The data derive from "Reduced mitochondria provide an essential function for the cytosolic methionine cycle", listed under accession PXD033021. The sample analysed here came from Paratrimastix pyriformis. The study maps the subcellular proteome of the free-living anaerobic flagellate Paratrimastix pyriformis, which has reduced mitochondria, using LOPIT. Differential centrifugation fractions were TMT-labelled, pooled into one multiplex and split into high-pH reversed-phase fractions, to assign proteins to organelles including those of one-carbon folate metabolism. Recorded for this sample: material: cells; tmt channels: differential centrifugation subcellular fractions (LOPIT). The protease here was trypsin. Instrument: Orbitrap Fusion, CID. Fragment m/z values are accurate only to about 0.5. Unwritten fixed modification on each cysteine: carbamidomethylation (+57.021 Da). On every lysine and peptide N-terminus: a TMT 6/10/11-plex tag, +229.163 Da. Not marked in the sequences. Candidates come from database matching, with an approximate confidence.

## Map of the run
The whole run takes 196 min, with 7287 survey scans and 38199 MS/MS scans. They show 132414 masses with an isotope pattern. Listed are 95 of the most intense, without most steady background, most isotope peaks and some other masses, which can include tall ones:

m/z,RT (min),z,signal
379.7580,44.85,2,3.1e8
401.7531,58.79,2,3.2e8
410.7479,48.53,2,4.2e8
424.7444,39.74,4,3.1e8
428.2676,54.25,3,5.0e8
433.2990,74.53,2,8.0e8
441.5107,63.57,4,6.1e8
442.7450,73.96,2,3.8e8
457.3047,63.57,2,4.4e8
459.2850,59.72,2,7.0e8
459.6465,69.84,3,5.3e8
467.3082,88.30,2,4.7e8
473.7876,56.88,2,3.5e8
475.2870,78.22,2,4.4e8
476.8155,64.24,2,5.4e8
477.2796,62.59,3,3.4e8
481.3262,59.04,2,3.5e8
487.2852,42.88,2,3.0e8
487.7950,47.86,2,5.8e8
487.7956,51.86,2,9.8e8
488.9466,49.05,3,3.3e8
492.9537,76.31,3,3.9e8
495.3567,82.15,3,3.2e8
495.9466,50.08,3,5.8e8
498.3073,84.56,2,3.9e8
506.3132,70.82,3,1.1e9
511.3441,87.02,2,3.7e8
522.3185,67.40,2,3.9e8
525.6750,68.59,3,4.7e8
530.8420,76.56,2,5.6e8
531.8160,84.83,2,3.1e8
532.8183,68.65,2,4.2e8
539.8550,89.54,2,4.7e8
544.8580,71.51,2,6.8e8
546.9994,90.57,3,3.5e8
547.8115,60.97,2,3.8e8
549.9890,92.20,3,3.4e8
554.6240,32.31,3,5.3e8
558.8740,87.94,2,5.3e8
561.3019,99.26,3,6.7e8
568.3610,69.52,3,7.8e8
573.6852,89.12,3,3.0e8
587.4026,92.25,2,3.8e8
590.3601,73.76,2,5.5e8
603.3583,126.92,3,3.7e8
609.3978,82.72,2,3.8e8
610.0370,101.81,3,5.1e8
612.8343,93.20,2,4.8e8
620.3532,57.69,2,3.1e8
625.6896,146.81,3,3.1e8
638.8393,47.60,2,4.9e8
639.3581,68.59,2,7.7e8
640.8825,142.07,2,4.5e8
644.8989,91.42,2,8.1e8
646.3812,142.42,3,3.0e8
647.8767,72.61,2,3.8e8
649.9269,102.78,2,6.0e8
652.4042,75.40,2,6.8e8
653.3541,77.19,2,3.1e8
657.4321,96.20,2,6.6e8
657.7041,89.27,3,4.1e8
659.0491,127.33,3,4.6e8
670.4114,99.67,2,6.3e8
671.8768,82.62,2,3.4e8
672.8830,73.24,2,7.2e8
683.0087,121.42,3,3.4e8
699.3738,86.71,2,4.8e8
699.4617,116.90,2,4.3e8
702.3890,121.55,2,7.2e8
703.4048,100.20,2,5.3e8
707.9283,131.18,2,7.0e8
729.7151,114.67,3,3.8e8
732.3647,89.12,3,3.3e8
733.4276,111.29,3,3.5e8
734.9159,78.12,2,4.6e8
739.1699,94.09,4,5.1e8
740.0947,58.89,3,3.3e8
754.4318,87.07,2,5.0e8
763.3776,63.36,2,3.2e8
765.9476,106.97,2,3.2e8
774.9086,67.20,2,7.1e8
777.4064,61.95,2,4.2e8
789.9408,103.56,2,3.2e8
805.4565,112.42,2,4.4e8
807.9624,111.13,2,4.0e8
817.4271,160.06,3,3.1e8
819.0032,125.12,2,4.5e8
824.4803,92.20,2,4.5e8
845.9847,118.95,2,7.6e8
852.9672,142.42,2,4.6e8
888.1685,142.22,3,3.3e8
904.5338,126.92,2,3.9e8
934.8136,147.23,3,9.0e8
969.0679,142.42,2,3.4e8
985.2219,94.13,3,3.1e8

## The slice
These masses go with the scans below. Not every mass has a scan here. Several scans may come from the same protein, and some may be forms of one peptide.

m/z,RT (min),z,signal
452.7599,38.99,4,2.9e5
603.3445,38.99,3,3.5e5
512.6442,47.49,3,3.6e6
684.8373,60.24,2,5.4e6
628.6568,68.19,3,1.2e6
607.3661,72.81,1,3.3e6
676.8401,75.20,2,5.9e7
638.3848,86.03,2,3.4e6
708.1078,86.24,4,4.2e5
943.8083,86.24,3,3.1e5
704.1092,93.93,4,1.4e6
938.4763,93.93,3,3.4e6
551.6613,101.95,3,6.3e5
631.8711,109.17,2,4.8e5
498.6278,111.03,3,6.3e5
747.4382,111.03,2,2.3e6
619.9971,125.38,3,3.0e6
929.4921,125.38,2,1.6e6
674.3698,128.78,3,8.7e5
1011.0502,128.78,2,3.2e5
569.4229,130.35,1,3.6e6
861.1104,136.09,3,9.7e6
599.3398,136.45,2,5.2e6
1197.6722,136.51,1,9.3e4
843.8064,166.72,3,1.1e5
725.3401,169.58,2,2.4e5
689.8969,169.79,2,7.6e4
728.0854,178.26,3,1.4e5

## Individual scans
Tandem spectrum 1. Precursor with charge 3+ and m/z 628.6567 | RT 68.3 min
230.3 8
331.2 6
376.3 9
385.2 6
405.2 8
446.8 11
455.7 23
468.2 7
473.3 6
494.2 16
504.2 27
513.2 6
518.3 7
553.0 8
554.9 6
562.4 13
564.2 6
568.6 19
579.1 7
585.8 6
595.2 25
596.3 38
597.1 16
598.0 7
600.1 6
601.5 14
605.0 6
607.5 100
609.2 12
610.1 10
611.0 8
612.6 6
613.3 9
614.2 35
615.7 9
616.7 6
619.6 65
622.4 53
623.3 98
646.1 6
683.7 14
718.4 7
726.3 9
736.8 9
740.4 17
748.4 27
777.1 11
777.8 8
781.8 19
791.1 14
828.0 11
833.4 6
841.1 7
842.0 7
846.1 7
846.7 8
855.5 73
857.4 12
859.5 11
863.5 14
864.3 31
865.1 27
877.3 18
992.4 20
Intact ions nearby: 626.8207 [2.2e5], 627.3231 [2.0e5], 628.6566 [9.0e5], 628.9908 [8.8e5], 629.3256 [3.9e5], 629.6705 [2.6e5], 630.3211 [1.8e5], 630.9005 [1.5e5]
Sequence: TYELRDEETLTER [very strong, 99%]
Source protein: Glia maturation factor beta (PAPYR_7412, A0ABQ8UG72)
What each peak is:
b(1) 331.2
y(3) 405.2
b(5)^2+ 446.8
b(2) 494.2
b(6)^2+ 504.2
y(4) 518.3
a(3) 595.2
y(5) 619.6
b(3) 623.3
b(9)^2+ 683.7
b(4)-H2O 718.4
b(10)^2+ 740.4
y(6) 748.4
b(11)^2+ 791.1
b(12)^2+ 855.5
y(7) 877.3
y(8) 992.4

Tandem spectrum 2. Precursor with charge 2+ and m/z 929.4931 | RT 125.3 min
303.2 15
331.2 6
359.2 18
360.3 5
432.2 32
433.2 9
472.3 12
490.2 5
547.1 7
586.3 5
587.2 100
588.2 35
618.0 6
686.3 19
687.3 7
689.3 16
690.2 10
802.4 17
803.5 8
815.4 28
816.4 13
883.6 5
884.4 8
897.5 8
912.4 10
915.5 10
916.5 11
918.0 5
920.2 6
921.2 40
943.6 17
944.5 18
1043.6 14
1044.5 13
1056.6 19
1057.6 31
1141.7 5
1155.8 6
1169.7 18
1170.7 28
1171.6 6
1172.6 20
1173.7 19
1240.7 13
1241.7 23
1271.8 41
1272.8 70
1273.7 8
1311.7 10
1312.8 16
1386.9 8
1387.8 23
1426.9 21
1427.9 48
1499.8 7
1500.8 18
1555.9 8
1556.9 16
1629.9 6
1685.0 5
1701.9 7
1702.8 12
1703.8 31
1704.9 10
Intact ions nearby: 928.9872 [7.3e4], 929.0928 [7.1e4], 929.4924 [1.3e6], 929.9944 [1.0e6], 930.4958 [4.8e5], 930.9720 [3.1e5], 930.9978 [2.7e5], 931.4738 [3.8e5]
Sequence: ELDVEQLLAADEQR [very strong, 99%]
Source protein: DNA-directed RNA polymerase III subunit RPC8 (PAPYR_8482, A0ABQ8UCX6)
What each peak is:
y(2) 303.2
a(1) 331.2
b(1) 359.2
b(1) 13C 360.3
y(3) 432.2
y(3) 13C 433.2
b(2) 472.3
y(4) 547.1
b(3) 587.2
b(3) 13C 588.2
y(5) 618.0
b(4) 686.3
b(4) 13C 687.3
y(6) 689.3
y(7) 802.4
y(7) 13C 803.5
b(5) 815.4
b(5) 13C 816.4
y(8)-H2O 897.5
y(8) 915.5
b(6) 943.6
y(9) 1043.6
b(7) 1056.6
a(8) 1141.7
b(8) 1169.7
y(10) 1172.6
b(9) 1240.7
y(11) 1271.8
b(10) 1311.7
y(12) 1386.9
b(11) 1426.9
y(13) 1499.8
b(12) 1555.9

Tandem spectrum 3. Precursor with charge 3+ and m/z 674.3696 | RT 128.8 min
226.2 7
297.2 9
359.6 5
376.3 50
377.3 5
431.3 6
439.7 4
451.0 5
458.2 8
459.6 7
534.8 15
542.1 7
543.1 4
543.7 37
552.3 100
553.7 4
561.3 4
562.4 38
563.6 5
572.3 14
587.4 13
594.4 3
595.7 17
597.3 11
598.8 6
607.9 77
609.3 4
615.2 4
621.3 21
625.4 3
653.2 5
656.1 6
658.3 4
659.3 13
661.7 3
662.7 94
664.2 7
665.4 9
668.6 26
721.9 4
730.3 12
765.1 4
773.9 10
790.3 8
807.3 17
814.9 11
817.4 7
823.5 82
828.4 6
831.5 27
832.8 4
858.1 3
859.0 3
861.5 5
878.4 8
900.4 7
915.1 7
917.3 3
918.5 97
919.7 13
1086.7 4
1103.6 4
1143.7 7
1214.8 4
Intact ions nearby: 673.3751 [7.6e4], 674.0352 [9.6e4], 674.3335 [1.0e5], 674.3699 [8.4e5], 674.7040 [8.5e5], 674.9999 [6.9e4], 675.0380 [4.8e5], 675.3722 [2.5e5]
Sequence: LDYPLSPQAMNWK [very strong, 99%]
Source protein: tRNA (guanine-N(7)-)-methyltransferase (PAPYR_2812, A0ABQ8UP76)
What each peak is:
y(1) 376.3
y(1) 13C 377.3
y(5)^2+ 439.7
b(2) 458.2
y(7)^2+ 552.3
y(2) 562.4
y(2) 13C 563.6
b(8)^2+ 572.3
y(8)^2+ 595.7
b(9)^2+ 607.9
b(3) 621.3
y(3)-NH3 659.3
p-H2O^3+ 668.6
b(11)^2+ 730.3
y(11)-NH3^2+ or y(11)-H2O^2+ 773.9
y(4)-NH3 790.3
y(4) 807.3
b(12)^2+ 823.5
b(5) 831.5
y(5)-NH3 861.5
y(5) 878.4
b(6) 918.5
y(7) 1103.6
b(8) 1143.7
b(9) 1214.8

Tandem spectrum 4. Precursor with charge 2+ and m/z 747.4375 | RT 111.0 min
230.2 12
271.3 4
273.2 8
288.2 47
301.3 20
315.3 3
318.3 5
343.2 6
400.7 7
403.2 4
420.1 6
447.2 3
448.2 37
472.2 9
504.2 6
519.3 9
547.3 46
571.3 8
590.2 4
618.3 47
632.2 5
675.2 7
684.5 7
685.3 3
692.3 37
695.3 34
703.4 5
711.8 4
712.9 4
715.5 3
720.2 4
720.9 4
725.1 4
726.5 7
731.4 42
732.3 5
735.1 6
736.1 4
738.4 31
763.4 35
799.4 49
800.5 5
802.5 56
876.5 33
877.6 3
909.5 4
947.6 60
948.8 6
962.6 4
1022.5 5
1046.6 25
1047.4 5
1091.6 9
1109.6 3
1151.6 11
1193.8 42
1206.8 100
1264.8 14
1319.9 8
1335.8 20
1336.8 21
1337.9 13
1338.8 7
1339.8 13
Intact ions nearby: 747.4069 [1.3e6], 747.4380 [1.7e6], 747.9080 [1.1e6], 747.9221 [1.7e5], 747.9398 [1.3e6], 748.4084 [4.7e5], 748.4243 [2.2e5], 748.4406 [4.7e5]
Sequence: AFVAIAPGYISR [very strong, 98%]
Source protein: dolichyl-diphosphooligosaccharide--protein glycotransferase (PAPYR_2101, A0ABQ8UQT7)
What each peak is:
a(1) 273.2
b(1) 301.3
a(2) 420.1
b(2) 448.2
a(3) 519.3
b(3) 547.3
a(4) 590.2
b(4) 618.3
y(6)-NH3 675.2
y(6) 692.3
a(5) 703.4
b(5) 731.4
b(5) 13C 732.3
p-H2O^2+ 738.4
y(7) 763.4
b(6) 802.5
y(8) 876.5
y(8) 13C 877.6
y(9) 947.6
y(10) 1046.6
y(10) 13C 1047.4
a(9) 1091.6
y(11) 1193.8
b(11) 1319.9

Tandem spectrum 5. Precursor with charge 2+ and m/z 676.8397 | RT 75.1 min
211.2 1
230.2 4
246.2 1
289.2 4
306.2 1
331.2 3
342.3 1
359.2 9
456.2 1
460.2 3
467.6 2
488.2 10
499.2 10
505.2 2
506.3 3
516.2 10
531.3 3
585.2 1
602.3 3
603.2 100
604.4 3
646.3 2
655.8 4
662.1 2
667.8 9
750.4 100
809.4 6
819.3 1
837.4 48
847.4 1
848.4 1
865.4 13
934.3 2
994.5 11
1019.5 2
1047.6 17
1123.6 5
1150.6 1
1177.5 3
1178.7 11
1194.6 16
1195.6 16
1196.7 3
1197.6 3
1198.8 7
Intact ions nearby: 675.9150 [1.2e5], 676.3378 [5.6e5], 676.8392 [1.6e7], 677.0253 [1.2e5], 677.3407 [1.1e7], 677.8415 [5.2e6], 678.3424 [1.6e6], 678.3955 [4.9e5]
Sequence: EEDAYPIMR [very strong, 99%]
Source protein: dolichyl-diphosphooligosaccharide--protein glycotransferase (PAPYR_2101, A0ABQ8UQT7)
What each peak is:
y(2)-NH3 289.2
y(2) 306.2
a(1) 331.2
b(1) 359.2
a(2) 460.2
b(2) 488.2
y(4)-NH3 499.2
y(4) 516.2
b(3) 603.2
b(3) 13C 604.4
p-H2O^2+ 667.8
y(6) 750.4
a(5) 809.4
b(5)-H2O 819.3
b(5) 837.4
y(7)-H2O 847.4
y(7) 865.4
b(6) 934.3
y(8) 994.5
a(7) 1019.5
b(7) 1047.6
b(8) 1178.7

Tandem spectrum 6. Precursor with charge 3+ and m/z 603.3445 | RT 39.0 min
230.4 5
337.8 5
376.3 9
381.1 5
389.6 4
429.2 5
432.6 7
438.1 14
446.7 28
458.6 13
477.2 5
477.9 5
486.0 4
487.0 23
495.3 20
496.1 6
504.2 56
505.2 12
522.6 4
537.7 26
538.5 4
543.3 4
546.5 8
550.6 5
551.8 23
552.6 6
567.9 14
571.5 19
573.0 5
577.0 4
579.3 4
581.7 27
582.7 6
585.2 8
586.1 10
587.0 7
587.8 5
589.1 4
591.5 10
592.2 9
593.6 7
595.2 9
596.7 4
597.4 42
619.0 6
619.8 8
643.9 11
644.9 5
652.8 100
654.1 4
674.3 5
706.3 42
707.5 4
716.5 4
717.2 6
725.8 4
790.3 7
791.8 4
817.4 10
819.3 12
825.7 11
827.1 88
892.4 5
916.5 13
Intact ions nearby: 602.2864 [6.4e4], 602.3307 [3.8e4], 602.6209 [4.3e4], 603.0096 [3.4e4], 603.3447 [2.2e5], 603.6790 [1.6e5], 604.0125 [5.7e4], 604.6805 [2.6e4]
Sequence: ARPHSNPLSDQK [very strong, 99%]
Source protein: tRNA (guanine-N(7)-)-methyltransferase (PAPYR_2812, A0ABQ8UP76)
What each peak is:
y(1) 376.3
a(2) 429.2
b(6)^2+ 446.7
y(6)^2+ 458.6
b(7)^2+ 495.3
y(2) 504.2
y(2) 13C 505.2
b(8)^2+ 551.8
b(9)^2+ 595.2
p-H2O^3+ 597.4
b(10)-H2O^2+ 643.9
b(10)^2+ 652.8
b(4)-NH3 674.3
y(4) 706.3
y(4) 13C 707.5
y(5) 819.3
b(6) 892.4
y(6) 916.5

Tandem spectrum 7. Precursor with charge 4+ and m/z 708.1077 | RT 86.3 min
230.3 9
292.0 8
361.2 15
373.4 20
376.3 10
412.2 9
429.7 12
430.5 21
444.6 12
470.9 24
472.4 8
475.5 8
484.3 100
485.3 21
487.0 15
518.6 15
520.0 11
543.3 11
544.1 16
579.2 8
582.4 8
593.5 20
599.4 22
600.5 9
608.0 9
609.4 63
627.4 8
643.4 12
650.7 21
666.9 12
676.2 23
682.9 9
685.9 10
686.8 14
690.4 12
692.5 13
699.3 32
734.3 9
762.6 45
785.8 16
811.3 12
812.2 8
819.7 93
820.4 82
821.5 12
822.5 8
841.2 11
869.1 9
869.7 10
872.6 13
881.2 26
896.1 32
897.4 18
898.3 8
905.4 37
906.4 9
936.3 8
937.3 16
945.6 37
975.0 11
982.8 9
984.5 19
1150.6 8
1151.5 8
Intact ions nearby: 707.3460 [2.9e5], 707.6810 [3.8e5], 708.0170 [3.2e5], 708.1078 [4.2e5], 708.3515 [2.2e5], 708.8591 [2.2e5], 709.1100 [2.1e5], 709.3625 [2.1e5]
Sequence: VDPATQVVDVDRPATPCTVEQM[+15.9949]R [strong, 90%]
Source protein: Glia maturation factor beta (PAPYR_7412, A0ABQ8UG72)
What each peak is:
y(4) 579.2
b(10)^2+ 627.4
y(15)^2+ 896.1
b(15)^2+ 897.4
y(16)^2+ 945.6

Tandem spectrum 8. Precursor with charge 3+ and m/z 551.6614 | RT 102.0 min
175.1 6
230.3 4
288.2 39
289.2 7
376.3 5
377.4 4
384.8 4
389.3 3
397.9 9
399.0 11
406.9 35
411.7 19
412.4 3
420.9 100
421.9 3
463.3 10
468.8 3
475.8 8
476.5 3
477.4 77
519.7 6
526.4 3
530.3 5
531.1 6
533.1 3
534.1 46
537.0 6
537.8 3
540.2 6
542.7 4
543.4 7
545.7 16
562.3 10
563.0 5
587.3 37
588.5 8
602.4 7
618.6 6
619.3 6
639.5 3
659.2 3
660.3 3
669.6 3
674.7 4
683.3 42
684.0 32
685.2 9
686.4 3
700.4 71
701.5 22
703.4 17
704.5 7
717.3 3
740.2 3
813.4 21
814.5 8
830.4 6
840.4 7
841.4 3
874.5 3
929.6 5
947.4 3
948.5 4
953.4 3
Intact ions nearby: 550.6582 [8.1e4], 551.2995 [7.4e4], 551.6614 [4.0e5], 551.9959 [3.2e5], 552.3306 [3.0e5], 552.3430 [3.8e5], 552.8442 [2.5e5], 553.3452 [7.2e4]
Sequence: FPQTHIIGIEIR [very strong, 99%]
Source protein: tRNA (guanine-N(7)-)-methyltransferase (PAPYR_2812, A0ABQ8UP76)
What each peak is:
y(1) 175.1
y(2) 288.2
b(5)-H2O^2+ 411.7
b(5)^2+ 420.9
y(8)^2+ 475.8
b(6)^2+ 477.4
y(9)^2+ 526.4
y(4) 530.3
b(7)^2+ 534.1
p-H2O^3+ 545.7
b(8)^2+ 562.3
y(5) 587.3
y(5) 13C 588.5
b(3) 602.4
b(10)^2+ 683.3
y(6) 700.4
y(6) 13C 701.5
b(4) 703.4
b(4) 13C 704.5
y(7) 813.4
y(7) 13C 814.5
b(5) 840.4
b(5) 13C 841.4
b(6) 953.4

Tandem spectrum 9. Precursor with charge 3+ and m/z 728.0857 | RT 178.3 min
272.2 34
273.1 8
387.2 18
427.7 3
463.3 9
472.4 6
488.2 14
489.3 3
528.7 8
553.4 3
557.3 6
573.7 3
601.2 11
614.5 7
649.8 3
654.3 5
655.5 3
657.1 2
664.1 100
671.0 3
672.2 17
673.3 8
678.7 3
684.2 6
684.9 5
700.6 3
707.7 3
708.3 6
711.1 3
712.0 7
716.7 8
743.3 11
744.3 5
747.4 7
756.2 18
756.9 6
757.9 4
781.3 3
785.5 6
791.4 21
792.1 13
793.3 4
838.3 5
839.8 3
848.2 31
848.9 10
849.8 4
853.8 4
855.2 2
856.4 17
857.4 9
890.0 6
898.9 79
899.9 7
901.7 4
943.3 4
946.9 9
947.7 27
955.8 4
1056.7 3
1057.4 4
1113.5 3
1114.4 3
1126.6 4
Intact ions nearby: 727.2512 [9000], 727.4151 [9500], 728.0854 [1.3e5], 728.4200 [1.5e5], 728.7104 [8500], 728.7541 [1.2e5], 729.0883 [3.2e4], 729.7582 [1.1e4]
Sequence: INQSLSALGNVIAALTDPR [very strong, 99%]
Source protein: Kinesin-II 85 kDa subunit (PAPYR_5691, A0ABQ8UGW7)
What each peak is:
y(2) 272.2
y(3) 387.2
y(4) 488.2
y(4) 13C 489.3
y(5) 601.2
b(11)^2+ 664.1
y(6) or b(4) 672.2
y(7) 743.3
y(7) 13C 744.3
y(15)^2+ or b(13)^2+ 756.2
b(5) 785.5
b(14)^2+ 791.4
b(15)^2+ 848.2
y(8) 856.4
y(8) 13C 857.4
b(16)^2+ 898.9
b(17)-H2O^2+ 946.9
b(8) 1056.7
y(11) 1126.6

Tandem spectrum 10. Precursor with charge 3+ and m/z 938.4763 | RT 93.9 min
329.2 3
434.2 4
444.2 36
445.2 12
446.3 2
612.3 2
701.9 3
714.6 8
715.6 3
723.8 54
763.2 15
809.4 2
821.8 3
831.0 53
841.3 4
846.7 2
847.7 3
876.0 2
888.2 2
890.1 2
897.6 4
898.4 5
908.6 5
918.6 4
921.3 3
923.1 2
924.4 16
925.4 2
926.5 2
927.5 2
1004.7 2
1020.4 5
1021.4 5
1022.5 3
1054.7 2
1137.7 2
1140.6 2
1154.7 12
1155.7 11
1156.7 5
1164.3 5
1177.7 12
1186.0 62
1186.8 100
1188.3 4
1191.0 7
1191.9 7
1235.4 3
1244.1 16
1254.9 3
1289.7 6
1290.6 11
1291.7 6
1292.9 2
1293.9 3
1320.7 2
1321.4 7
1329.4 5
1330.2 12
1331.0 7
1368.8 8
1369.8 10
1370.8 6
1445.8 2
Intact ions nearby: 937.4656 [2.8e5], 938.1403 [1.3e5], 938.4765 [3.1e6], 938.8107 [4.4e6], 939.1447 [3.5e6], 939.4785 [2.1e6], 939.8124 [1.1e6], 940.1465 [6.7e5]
Sequence: VDPATQVVDVDRPATPCTVEQMR [very strong, 99%]
Source protein: Glia maturation factor beta (PAPYR_7412, A0ABQ8UG72)
What each peak is:
b(1) 329.2
y(3) 434.2
b(2) 444.2
b(2) 13C 445.2
b(4) 612.3
y(12)^2+ 723.8
b(12)^2+ 763.2
y(15)^2+ 888.2
b(15)^2+ 897.6
y(8) 1020.4
b(9) 1154.7
b(9) 13C 1155.7
y(21)^2+ 1186.0
b(21)^2+ 1254.9
y(11) 1289.7
b(11) 1368.8
y(12) 1445.8

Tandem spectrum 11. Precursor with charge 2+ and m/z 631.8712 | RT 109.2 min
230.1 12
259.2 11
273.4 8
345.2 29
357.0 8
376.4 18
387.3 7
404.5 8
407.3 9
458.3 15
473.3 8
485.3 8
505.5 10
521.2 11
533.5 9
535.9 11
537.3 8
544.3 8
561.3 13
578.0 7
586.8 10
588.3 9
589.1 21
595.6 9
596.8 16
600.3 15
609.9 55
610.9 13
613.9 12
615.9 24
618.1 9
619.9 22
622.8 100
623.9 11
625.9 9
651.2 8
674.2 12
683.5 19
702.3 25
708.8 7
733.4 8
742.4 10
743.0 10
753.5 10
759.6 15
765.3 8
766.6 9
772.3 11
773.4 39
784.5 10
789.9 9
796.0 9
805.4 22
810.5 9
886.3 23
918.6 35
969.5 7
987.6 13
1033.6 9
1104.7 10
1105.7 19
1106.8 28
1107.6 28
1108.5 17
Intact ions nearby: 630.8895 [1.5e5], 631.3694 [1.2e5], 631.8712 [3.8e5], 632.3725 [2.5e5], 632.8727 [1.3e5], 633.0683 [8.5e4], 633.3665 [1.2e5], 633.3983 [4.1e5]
Sequence: DIMIALTTR [very strong, 99%]
Source protein: Kinesin-II 85 kDa subunit (PAPYR_5691, A0ABQ8UGW7)
What each peak is:
b(1) 345.2
b(2) 458.3
y(4)-NH3 473.3
y(5)-NH3 544.3
y(5) or a(3) 561.3
p-H2O^2+ 622.8
b(4) 702.3
b(5) 773.4
y(7) 805.4
y(8) 918.6
b(7)-H2O 969.5
b(7) 987.6

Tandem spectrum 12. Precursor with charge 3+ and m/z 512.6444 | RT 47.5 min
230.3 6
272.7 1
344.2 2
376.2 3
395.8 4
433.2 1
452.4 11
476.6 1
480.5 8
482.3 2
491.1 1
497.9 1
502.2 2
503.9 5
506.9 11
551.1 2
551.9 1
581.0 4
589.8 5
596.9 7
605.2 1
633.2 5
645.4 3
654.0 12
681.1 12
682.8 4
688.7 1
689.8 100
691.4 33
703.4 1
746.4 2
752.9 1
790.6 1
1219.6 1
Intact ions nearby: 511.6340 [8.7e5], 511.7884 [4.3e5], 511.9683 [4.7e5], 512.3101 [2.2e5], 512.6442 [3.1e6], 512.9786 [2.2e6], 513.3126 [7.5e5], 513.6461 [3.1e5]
Sequence: NCEIGKK [very strong, 98%]
Source protein: dolichyl-diphosphooligosaccharide--protein glycotransferase (PAPYR_2101, A0ABQ8UQT7)
What each peak is:
y(1) 376.2
y(3)^2+ 395.8
y(4)^2+ 452.4
p-H2O^3+ 506.9
b(6)^2+ 581.0
y(6)^2+ 596.9
b(3) 633.2
b(4) 746.4

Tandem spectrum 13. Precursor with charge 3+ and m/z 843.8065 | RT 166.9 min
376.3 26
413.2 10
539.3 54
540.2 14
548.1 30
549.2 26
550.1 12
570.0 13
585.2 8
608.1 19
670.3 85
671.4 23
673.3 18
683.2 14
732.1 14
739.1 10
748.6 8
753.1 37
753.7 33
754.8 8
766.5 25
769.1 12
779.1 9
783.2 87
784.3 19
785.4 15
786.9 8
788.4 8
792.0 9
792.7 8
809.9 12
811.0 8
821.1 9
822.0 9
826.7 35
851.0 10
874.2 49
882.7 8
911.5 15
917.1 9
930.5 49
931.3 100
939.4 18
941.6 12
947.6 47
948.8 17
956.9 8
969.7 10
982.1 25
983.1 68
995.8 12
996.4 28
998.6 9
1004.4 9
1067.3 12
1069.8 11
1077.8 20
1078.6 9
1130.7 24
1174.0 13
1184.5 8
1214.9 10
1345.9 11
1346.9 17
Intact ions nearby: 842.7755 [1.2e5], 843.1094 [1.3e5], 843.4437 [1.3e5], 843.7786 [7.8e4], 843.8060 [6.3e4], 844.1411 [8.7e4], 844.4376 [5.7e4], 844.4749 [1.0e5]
Sequence: IIGGTIYPGLMWSAGIMYK [very strong, 99%]
Source protein: dolichyl-diphosphooligosaccharide--protein glycotransferase (PAPYR_2101, A0ABQ8UQT7)
What each peak is:
y(1) 376.3
y(2) 539.3
y(2) 13C 540.2
b(10)^2+ 608.1
y(3) 670.3
b(11)^2+ 673.3
b(12)^2+ or b(6)-H2O 766.5
y(4) 783.2
y(4) 13C 784.3
y(12)^2+ 792.0
b(13)^2+ 809.9
b(15)^2+ 874.2
y(6) 911.5
b(16)^2+ or y(14)^2+ 930.5
b(7) 947.6
b(7) 13C 948.8
b(17)^2+ 996.4
y(7) 998.6
b(18)^2+ 1077.8
y(8) 1184.5
b(10) 1214.9
b(11) 1345.9

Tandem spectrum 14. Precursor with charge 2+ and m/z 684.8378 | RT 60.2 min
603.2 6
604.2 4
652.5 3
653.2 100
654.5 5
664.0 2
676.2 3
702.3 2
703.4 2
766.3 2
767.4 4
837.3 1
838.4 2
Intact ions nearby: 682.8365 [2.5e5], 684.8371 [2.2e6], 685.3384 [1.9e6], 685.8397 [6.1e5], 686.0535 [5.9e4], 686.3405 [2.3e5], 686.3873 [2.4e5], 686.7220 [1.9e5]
Relative to scan 5, this peptide measures about 16.00 Da heavier. Recurring here: scan 5's b(3) and b(5). Moved by the same mass: scan 5's y(6) to 766.3.
Sequence: EEDAYPIM[+15.9949]R [strong, 90%]
Source protein: dolichyl-diphosphooligosaccharide--protein glycotransferase (PAPYR_2101, A0ABQ8UQT7)
What each peak is:
b(3) 603.2
y(6) 766.3
b(5) 837.3

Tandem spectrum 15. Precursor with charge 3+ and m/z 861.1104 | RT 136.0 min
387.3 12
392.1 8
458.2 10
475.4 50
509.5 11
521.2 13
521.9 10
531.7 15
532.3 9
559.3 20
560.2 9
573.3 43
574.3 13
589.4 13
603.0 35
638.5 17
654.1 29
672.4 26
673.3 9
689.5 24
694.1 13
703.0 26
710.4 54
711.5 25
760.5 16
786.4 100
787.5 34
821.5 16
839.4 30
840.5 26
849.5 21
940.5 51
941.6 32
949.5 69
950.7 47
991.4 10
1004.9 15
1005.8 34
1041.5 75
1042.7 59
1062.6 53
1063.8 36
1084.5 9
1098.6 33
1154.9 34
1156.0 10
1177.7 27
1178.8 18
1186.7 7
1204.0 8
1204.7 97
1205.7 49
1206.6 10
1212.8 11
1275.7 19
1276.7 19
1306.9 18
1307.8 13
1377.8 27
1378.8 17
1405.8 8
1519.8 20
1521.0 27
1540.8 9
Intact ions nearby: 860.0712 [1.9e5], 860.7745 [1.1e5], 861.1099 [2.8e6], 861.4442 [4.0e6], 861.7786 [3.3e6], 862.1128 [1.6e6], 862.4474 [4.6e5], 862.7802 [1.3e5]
Sequence: DITLNYIDEAYTTEHWIVR [very strong, 99%]
Source protein: dolichyl-diphosphooligosaccharide--protein glycotransferase (PAPYR_2101, A0ABQ8UQT7)
What each peak is:
y(3) 387.3
b(2) 458.2
b(6)^2+ 475.4
b(3) 559.3
b(3) 13C 560.2
y(4) 573.3
y(4) 13C 574.3
b(8)^2+ 589.4
y(9)^2+ 603.0
y(10)^2+ 638.5
b(9)^2+ 654.1
b(4) 672.4
b(4) 13C 673.3
b(10)^2+ 689.5
y(11)-H2O^2+ 694.1
y(11)^2+ 703.0
y(5) 710.4
y(5) 13C 711.5
y(12)^2+ 760.5
b(5) 786.4
b(5) 13C 787.5
b(12)^2+ 821.5
y(6) 839.4
y(7) 940.5
y(7) 13C 941.6
b(6) 949.5
b(6) 13C 950.7
b(15)^2+ 1004.9
y(8) 1041.5
y(8) 13C 1042.7
b(7) or y(17)^2+ 1062.6
b(17)^2+ 1154.9
b(8) 1177.7
b(8) 13C 1178.8
y(9)-H2O 1186.7
b(18)^2+ 1204.0
y(10) 1275.7
y(10) 13C 1276.7
b(10) 1377.8
b(10) 13C 1378.8
y(12) 1519.8
b(11) 1540.8

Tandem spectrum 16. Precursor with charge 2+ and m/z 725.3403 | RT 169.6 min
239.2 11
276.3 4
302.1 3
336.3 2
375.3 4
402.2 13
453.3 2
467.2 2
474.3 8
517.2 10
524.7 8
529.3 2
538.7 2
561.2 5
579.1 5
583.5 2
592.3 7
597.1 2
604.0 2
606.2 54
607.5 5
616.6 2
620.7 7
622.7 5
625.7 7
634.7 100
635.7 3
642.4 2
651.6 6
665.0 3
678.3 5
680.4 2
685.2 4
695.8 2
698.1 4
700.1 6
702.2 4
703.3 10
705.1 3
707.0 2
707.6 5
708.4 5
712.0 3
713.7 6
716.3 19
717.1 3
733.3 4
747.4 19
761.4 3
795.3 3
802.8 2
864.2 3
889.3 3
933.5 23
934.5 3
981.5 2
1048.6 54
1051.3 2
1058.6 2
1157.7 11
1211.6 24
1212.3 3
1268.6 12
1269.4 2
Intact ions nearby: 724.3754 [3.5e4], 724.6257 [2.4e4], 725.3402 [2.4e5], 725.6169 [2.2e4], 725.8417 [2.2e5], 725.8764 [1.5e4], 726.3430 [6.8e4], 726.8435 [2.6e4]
Sequence: IMSWWDYGY [very strong, 99%]
Source protein: dolichyl-diphosphooligosaccharide--protein glycotransferase (PAPYR_2101, A0ABQ8UQT7)
What each peak is:
y(2) 239.2
y(3) 402.2
b(2) 474.3
y(4) 517.2
b(3) 561.2
y(5)-H2O 685.2
y(5) 703.3
p-H2O^2+ 716.3
b(4) 747.4
b(5) 933.5
b(5) 13C 934.5
b(6) 1048.6
b(7) 1211.6
b(8) 1268.6

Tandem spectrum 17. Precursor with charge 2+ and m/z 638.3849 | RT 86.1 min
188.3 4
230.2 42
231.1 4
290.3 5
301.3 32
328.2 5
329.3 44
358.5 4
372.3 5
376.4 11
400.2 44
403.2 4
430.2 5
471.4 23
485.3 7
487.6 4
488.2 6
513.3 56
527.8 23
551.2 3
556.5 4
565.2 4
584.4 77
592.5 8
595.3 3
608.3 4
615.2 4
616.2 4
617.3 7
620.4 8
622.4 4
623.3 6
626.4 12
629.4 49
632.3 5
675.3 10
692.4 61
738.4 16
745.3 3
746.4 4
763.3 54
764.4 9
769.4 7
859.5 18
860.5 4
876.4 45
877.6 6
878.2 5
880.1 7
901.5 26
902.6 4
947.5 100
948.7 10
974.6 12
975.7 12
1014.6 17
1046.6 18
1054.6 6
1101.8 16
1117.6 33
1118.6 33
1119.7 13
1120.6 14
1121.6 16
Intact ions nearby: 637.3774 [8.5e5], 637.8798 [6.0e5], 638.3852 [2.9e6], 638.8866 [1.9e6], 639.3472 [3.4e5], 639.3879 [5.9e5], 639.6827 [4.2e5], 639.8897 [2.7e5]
Compared with scan 4, this peptide measures about 218.11 Da lighter. Shared peaks include scan 4's y(6), y(7), y(8) and y(9). Moved by the same mass: that scan's b(3) to 329.3 (b(1) here), b(4) to 400.2 (b(2) here), b(5) to 513.3 (b(3) here), b(6) to 584.4 (b(4) here), b(11) to 1101.8 (b(9) here).
Sequence: VAIAPGYISR [very strong, 99%]
Source protein: dolichyl-diphosphooligosaccharide--protein glycotransferase (PAPYR_2101, A0ABQ8UQT7)
What each peak is:
a(1) 301.3
b(1) 329.3
a(2) 372.3
b(2) 400.2
a(3) 485.3
b(3) 513.3
a(4) 556.5
b(4) 584.4
y(5) 595.3
p-H2O^2+ 629.4
y(6)-NH3 675.3
y(6) 692.4
b(6) 738.4
y(7)-H2O 745.3
y(7)-NH3 746.4
y(7) 763.3
y(7) 13C 764.4
y(8)-NH3 859.5
y(8)-NH3 13C 860.5
y(8) 876.4
y(8) 13C 877.6
b(7) 901.5
b(7) 13C 902.6
y(9) 947.5
y(9) 13C 948.7
b(8) 1014.6
b(9) 1101.8

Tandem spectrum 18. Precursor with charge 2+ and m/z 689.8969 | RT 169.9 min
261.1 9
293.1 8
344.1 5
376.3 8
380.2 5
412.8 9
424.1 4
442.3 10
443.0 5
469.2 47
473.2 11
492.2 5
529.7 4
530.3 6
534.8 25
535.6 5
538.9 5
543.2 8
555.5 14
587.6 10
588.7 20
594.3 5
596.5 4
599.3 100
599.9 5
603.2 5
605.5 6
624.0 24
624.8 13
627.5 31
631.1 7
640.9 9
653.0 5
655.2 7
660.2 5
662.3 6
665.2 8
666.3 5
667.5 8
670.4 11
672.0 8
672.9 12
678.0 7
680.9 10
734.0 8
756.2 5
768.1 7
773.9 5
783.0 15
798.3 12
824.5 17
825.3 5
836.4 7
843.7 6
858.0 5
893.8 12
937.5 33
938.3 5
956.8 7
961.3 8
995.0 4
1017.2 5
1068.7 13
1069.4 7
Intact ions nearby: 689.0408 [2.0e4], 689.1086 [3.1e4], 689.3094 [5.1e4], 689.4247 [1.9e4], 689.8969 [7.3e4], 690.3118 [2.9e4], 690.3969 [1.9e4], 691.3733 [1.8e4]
Sequence: IISPALLMEY [moderate, 70%]
Source protein: tRNA (guanine-N(7)-)-methyltransferase (PAPYR_2812, A0ABQ8UP76), if the peptide is right
What each peak is:
y(2)-H2O 293.1
y(3)-H2O 424.1
y(3) 442.3
b(3) 543.2
y(4) 555.5
p-H2O^2+ 680.9
b(6) 824.5
b(6) 13C 825.3
y(7) 836.4
b(7) 937.5
b(8) 1068.7

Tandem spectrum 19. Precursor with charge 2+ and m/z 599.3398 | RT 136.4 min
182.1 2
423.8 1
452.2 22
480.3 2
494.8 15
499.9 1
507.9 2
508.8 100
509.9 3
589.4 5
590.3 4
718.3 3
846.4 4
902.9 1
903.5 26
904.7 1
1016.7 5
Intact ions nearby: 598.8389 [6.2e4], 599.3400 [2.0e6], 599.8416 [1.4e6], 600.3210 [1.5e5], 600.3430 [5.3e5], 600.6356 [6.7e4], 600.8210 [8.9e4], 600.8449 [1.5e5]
Sequence: FLVEQGIY [very strong, 99%]
Source protein: dolichyl-diphosphooligosaccharide--protein glycotransferase (PAPYR_2101, A0ABQ8UQT7)
What each peak is:
y(1) 182.1
y(4) 480.3
b(3) 589.4
b(4) 718.3
b(5) 846.4
b(6) 903.5
b(6) 13C 904.7
b(7) 1016.7

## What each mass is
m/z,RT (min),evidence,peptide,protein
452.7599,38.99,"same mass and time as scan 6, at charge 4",ARPHSNPLSDQK,tRNA (guanine-N(7)-)-methyltransferase (A0ABQ8UP76)
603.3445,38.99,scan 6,ARPHSNPLSDQK,tRNA (guanine-N(7)-)-methyltransferase (A0ABQ8UP76)
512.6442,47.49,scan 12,NCEIGKK,dolichyl-diphosphooligosaccharide--protein glycotransferase (A0ABQ8UQT7)
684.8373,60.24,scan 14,EEDAYPIM[+15.9949]R,dolichyl-diphosphooligosaccharide--protein glycotransferase (A0ABQ8UQT7)
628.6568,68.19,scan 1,TYELRDEETLTER,Glia maturation factor beta (A0ABQ8UG72)
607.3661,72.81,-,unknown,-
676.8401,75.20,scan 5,EEDAYPIMR,dolichyl-diphosphooligosaccharide--protein glycotransferase (A0ABQ8UQT7)
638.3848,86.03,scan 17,VAIAPGYISR,dolichyl-diphosphooligosaccharide--protein glycotransferase (A0ABQ8UQT7)
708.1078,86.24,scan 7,VDPATQVVDVDRPATPCTVEQM[+15.9949]R,Glia maturation factor beta (A0ABQ8UG72)
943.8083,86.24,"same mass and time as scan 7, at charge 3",VDPATQVVDVDRPATPCTVEQM[+15.9949]R,Glia maturation factor beta (A0ABQ8UG72)
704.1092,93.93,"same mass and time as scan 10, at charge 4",VDPATQVVDVDRPATPCTVEQMR,Glia maturation factor beta (A0ABQ8UG72)
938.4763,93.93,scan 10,VDPATQVVDVDRPATPCTVEQMR,Glia maturation factor beta (A0ABQ8UG72)
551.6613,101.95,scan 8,FPQTHIIGIEIR,tRNA (guanine-N(7)-)-methyltransferase (A0ABQ8UP76)
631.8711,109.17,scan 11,DIMIALTTR,Kinesin-II 85 kDa subunit (A0ABQ8UGW7)
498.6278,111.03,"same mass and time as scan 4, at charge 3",AFVAIAPGYISR,dolichyl-diphosphooligosaccharide--protein glycotransferase (A0ABQ8UQT7)
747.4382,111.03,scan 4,AFVAIAPGYISR,dolichyl-diphosphooligosaccharide--protein glycotransferase (A0ABQ8UQT7)
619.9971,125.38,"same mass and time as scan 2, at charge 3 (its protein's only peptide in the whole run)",ELDVEQLLAADEQR,DNA-directed RNA polymerase III subunit RPC8 (A0ABQ8UCX6) (rests on one peptide)
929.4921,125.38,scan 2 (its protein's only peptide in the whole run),ELDVEQLLAADEQR,DNA-directed RNA polymerase III subunit RPC8 (A0ABQ8UCX6) (rests on one peptide)
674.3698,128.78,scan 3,LDYPLSPQAMNWK,tRNA (guanine-N(7)-)-methyltransferase (A0ABQ8UP76)
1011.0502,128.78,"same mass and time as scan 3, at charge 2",LDYPLSPQAMNWK,tRNA (guanine-N(7)-)-methyltransferase (A0ABQ8UP76)
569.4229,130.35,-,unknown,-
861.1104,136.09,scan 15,DITLNYIDEAYTTEHWIVR,dolichyl-diphosphooligosaccharide--protein glycotransferase (A0ABQ8UQT7)
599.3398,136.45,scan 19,FLVEQGIY,dolichyl-diphosphooligosaccharide--protein glycotransferase (A0ABQ8UQT7)
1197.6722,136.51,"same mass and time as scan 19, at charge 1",FLVEQGIY,dolichyl-diphosphooligosaccharide--protein glycotransferase (A0ABQ8UQT7)
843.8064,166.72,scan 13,IIGGTIYPGLMWSAGIMYK,dolichyl-diphosphooligosaccharide--protein glycotransferase (A0ABQ8UQT7)
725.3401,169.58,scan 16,IMSWWDYGY,dolichyl-diphosphooligosaccharide--protein glycotransferase (A0ABQ8UQT7)
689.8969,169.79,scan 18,IISPALLMEY (uncertain),"tRNA (guanine-N(7)-)-methyltransferase (A0ABQ8UP76), if the peptide is right"
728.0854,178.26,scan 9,INQSLSALGNVIAALTDPR,Kinesin-II 85 kDa subunit (A0ABQ8UGW7)

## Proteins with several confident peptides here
- Scans 1, 7 and 10: 2 peptides of Glia maturation factor beta (PAPYR_7412, A0ABQ8UG72). These scans cover residues 36-58 and 119-131 of its 140 residues.
- Scans 3, 6 and 8: 3 peptides of tRNA (guanine-N(7)-)-methyltransferase (PAPYR_2812, A0ABQ8UP76). These scans cover residues 11-35 and 68-79 of its 335 residues. Scan 18 may belong here too.
- Scans 4, 5, 12, 13, 14, 15, 16, 17 and 19: 8 peptides of dolichyl-diphosphooligosaccharide--protein glycotransferase (PAPYR_2101, A0ABQ8UQT7). These scans cover residues 895-902, 919-937, 985-996, 1385-1393, 1426-1434 and 1526-1551 of its 1561 residues.
- Scans 9 and 11: 2 peptides of Kinesin-II 85 kDa subunit (PAPYR_5691, A0ABQ8UGW7). These scans cover residues 355-373 and 601-609 of its 1355 residues.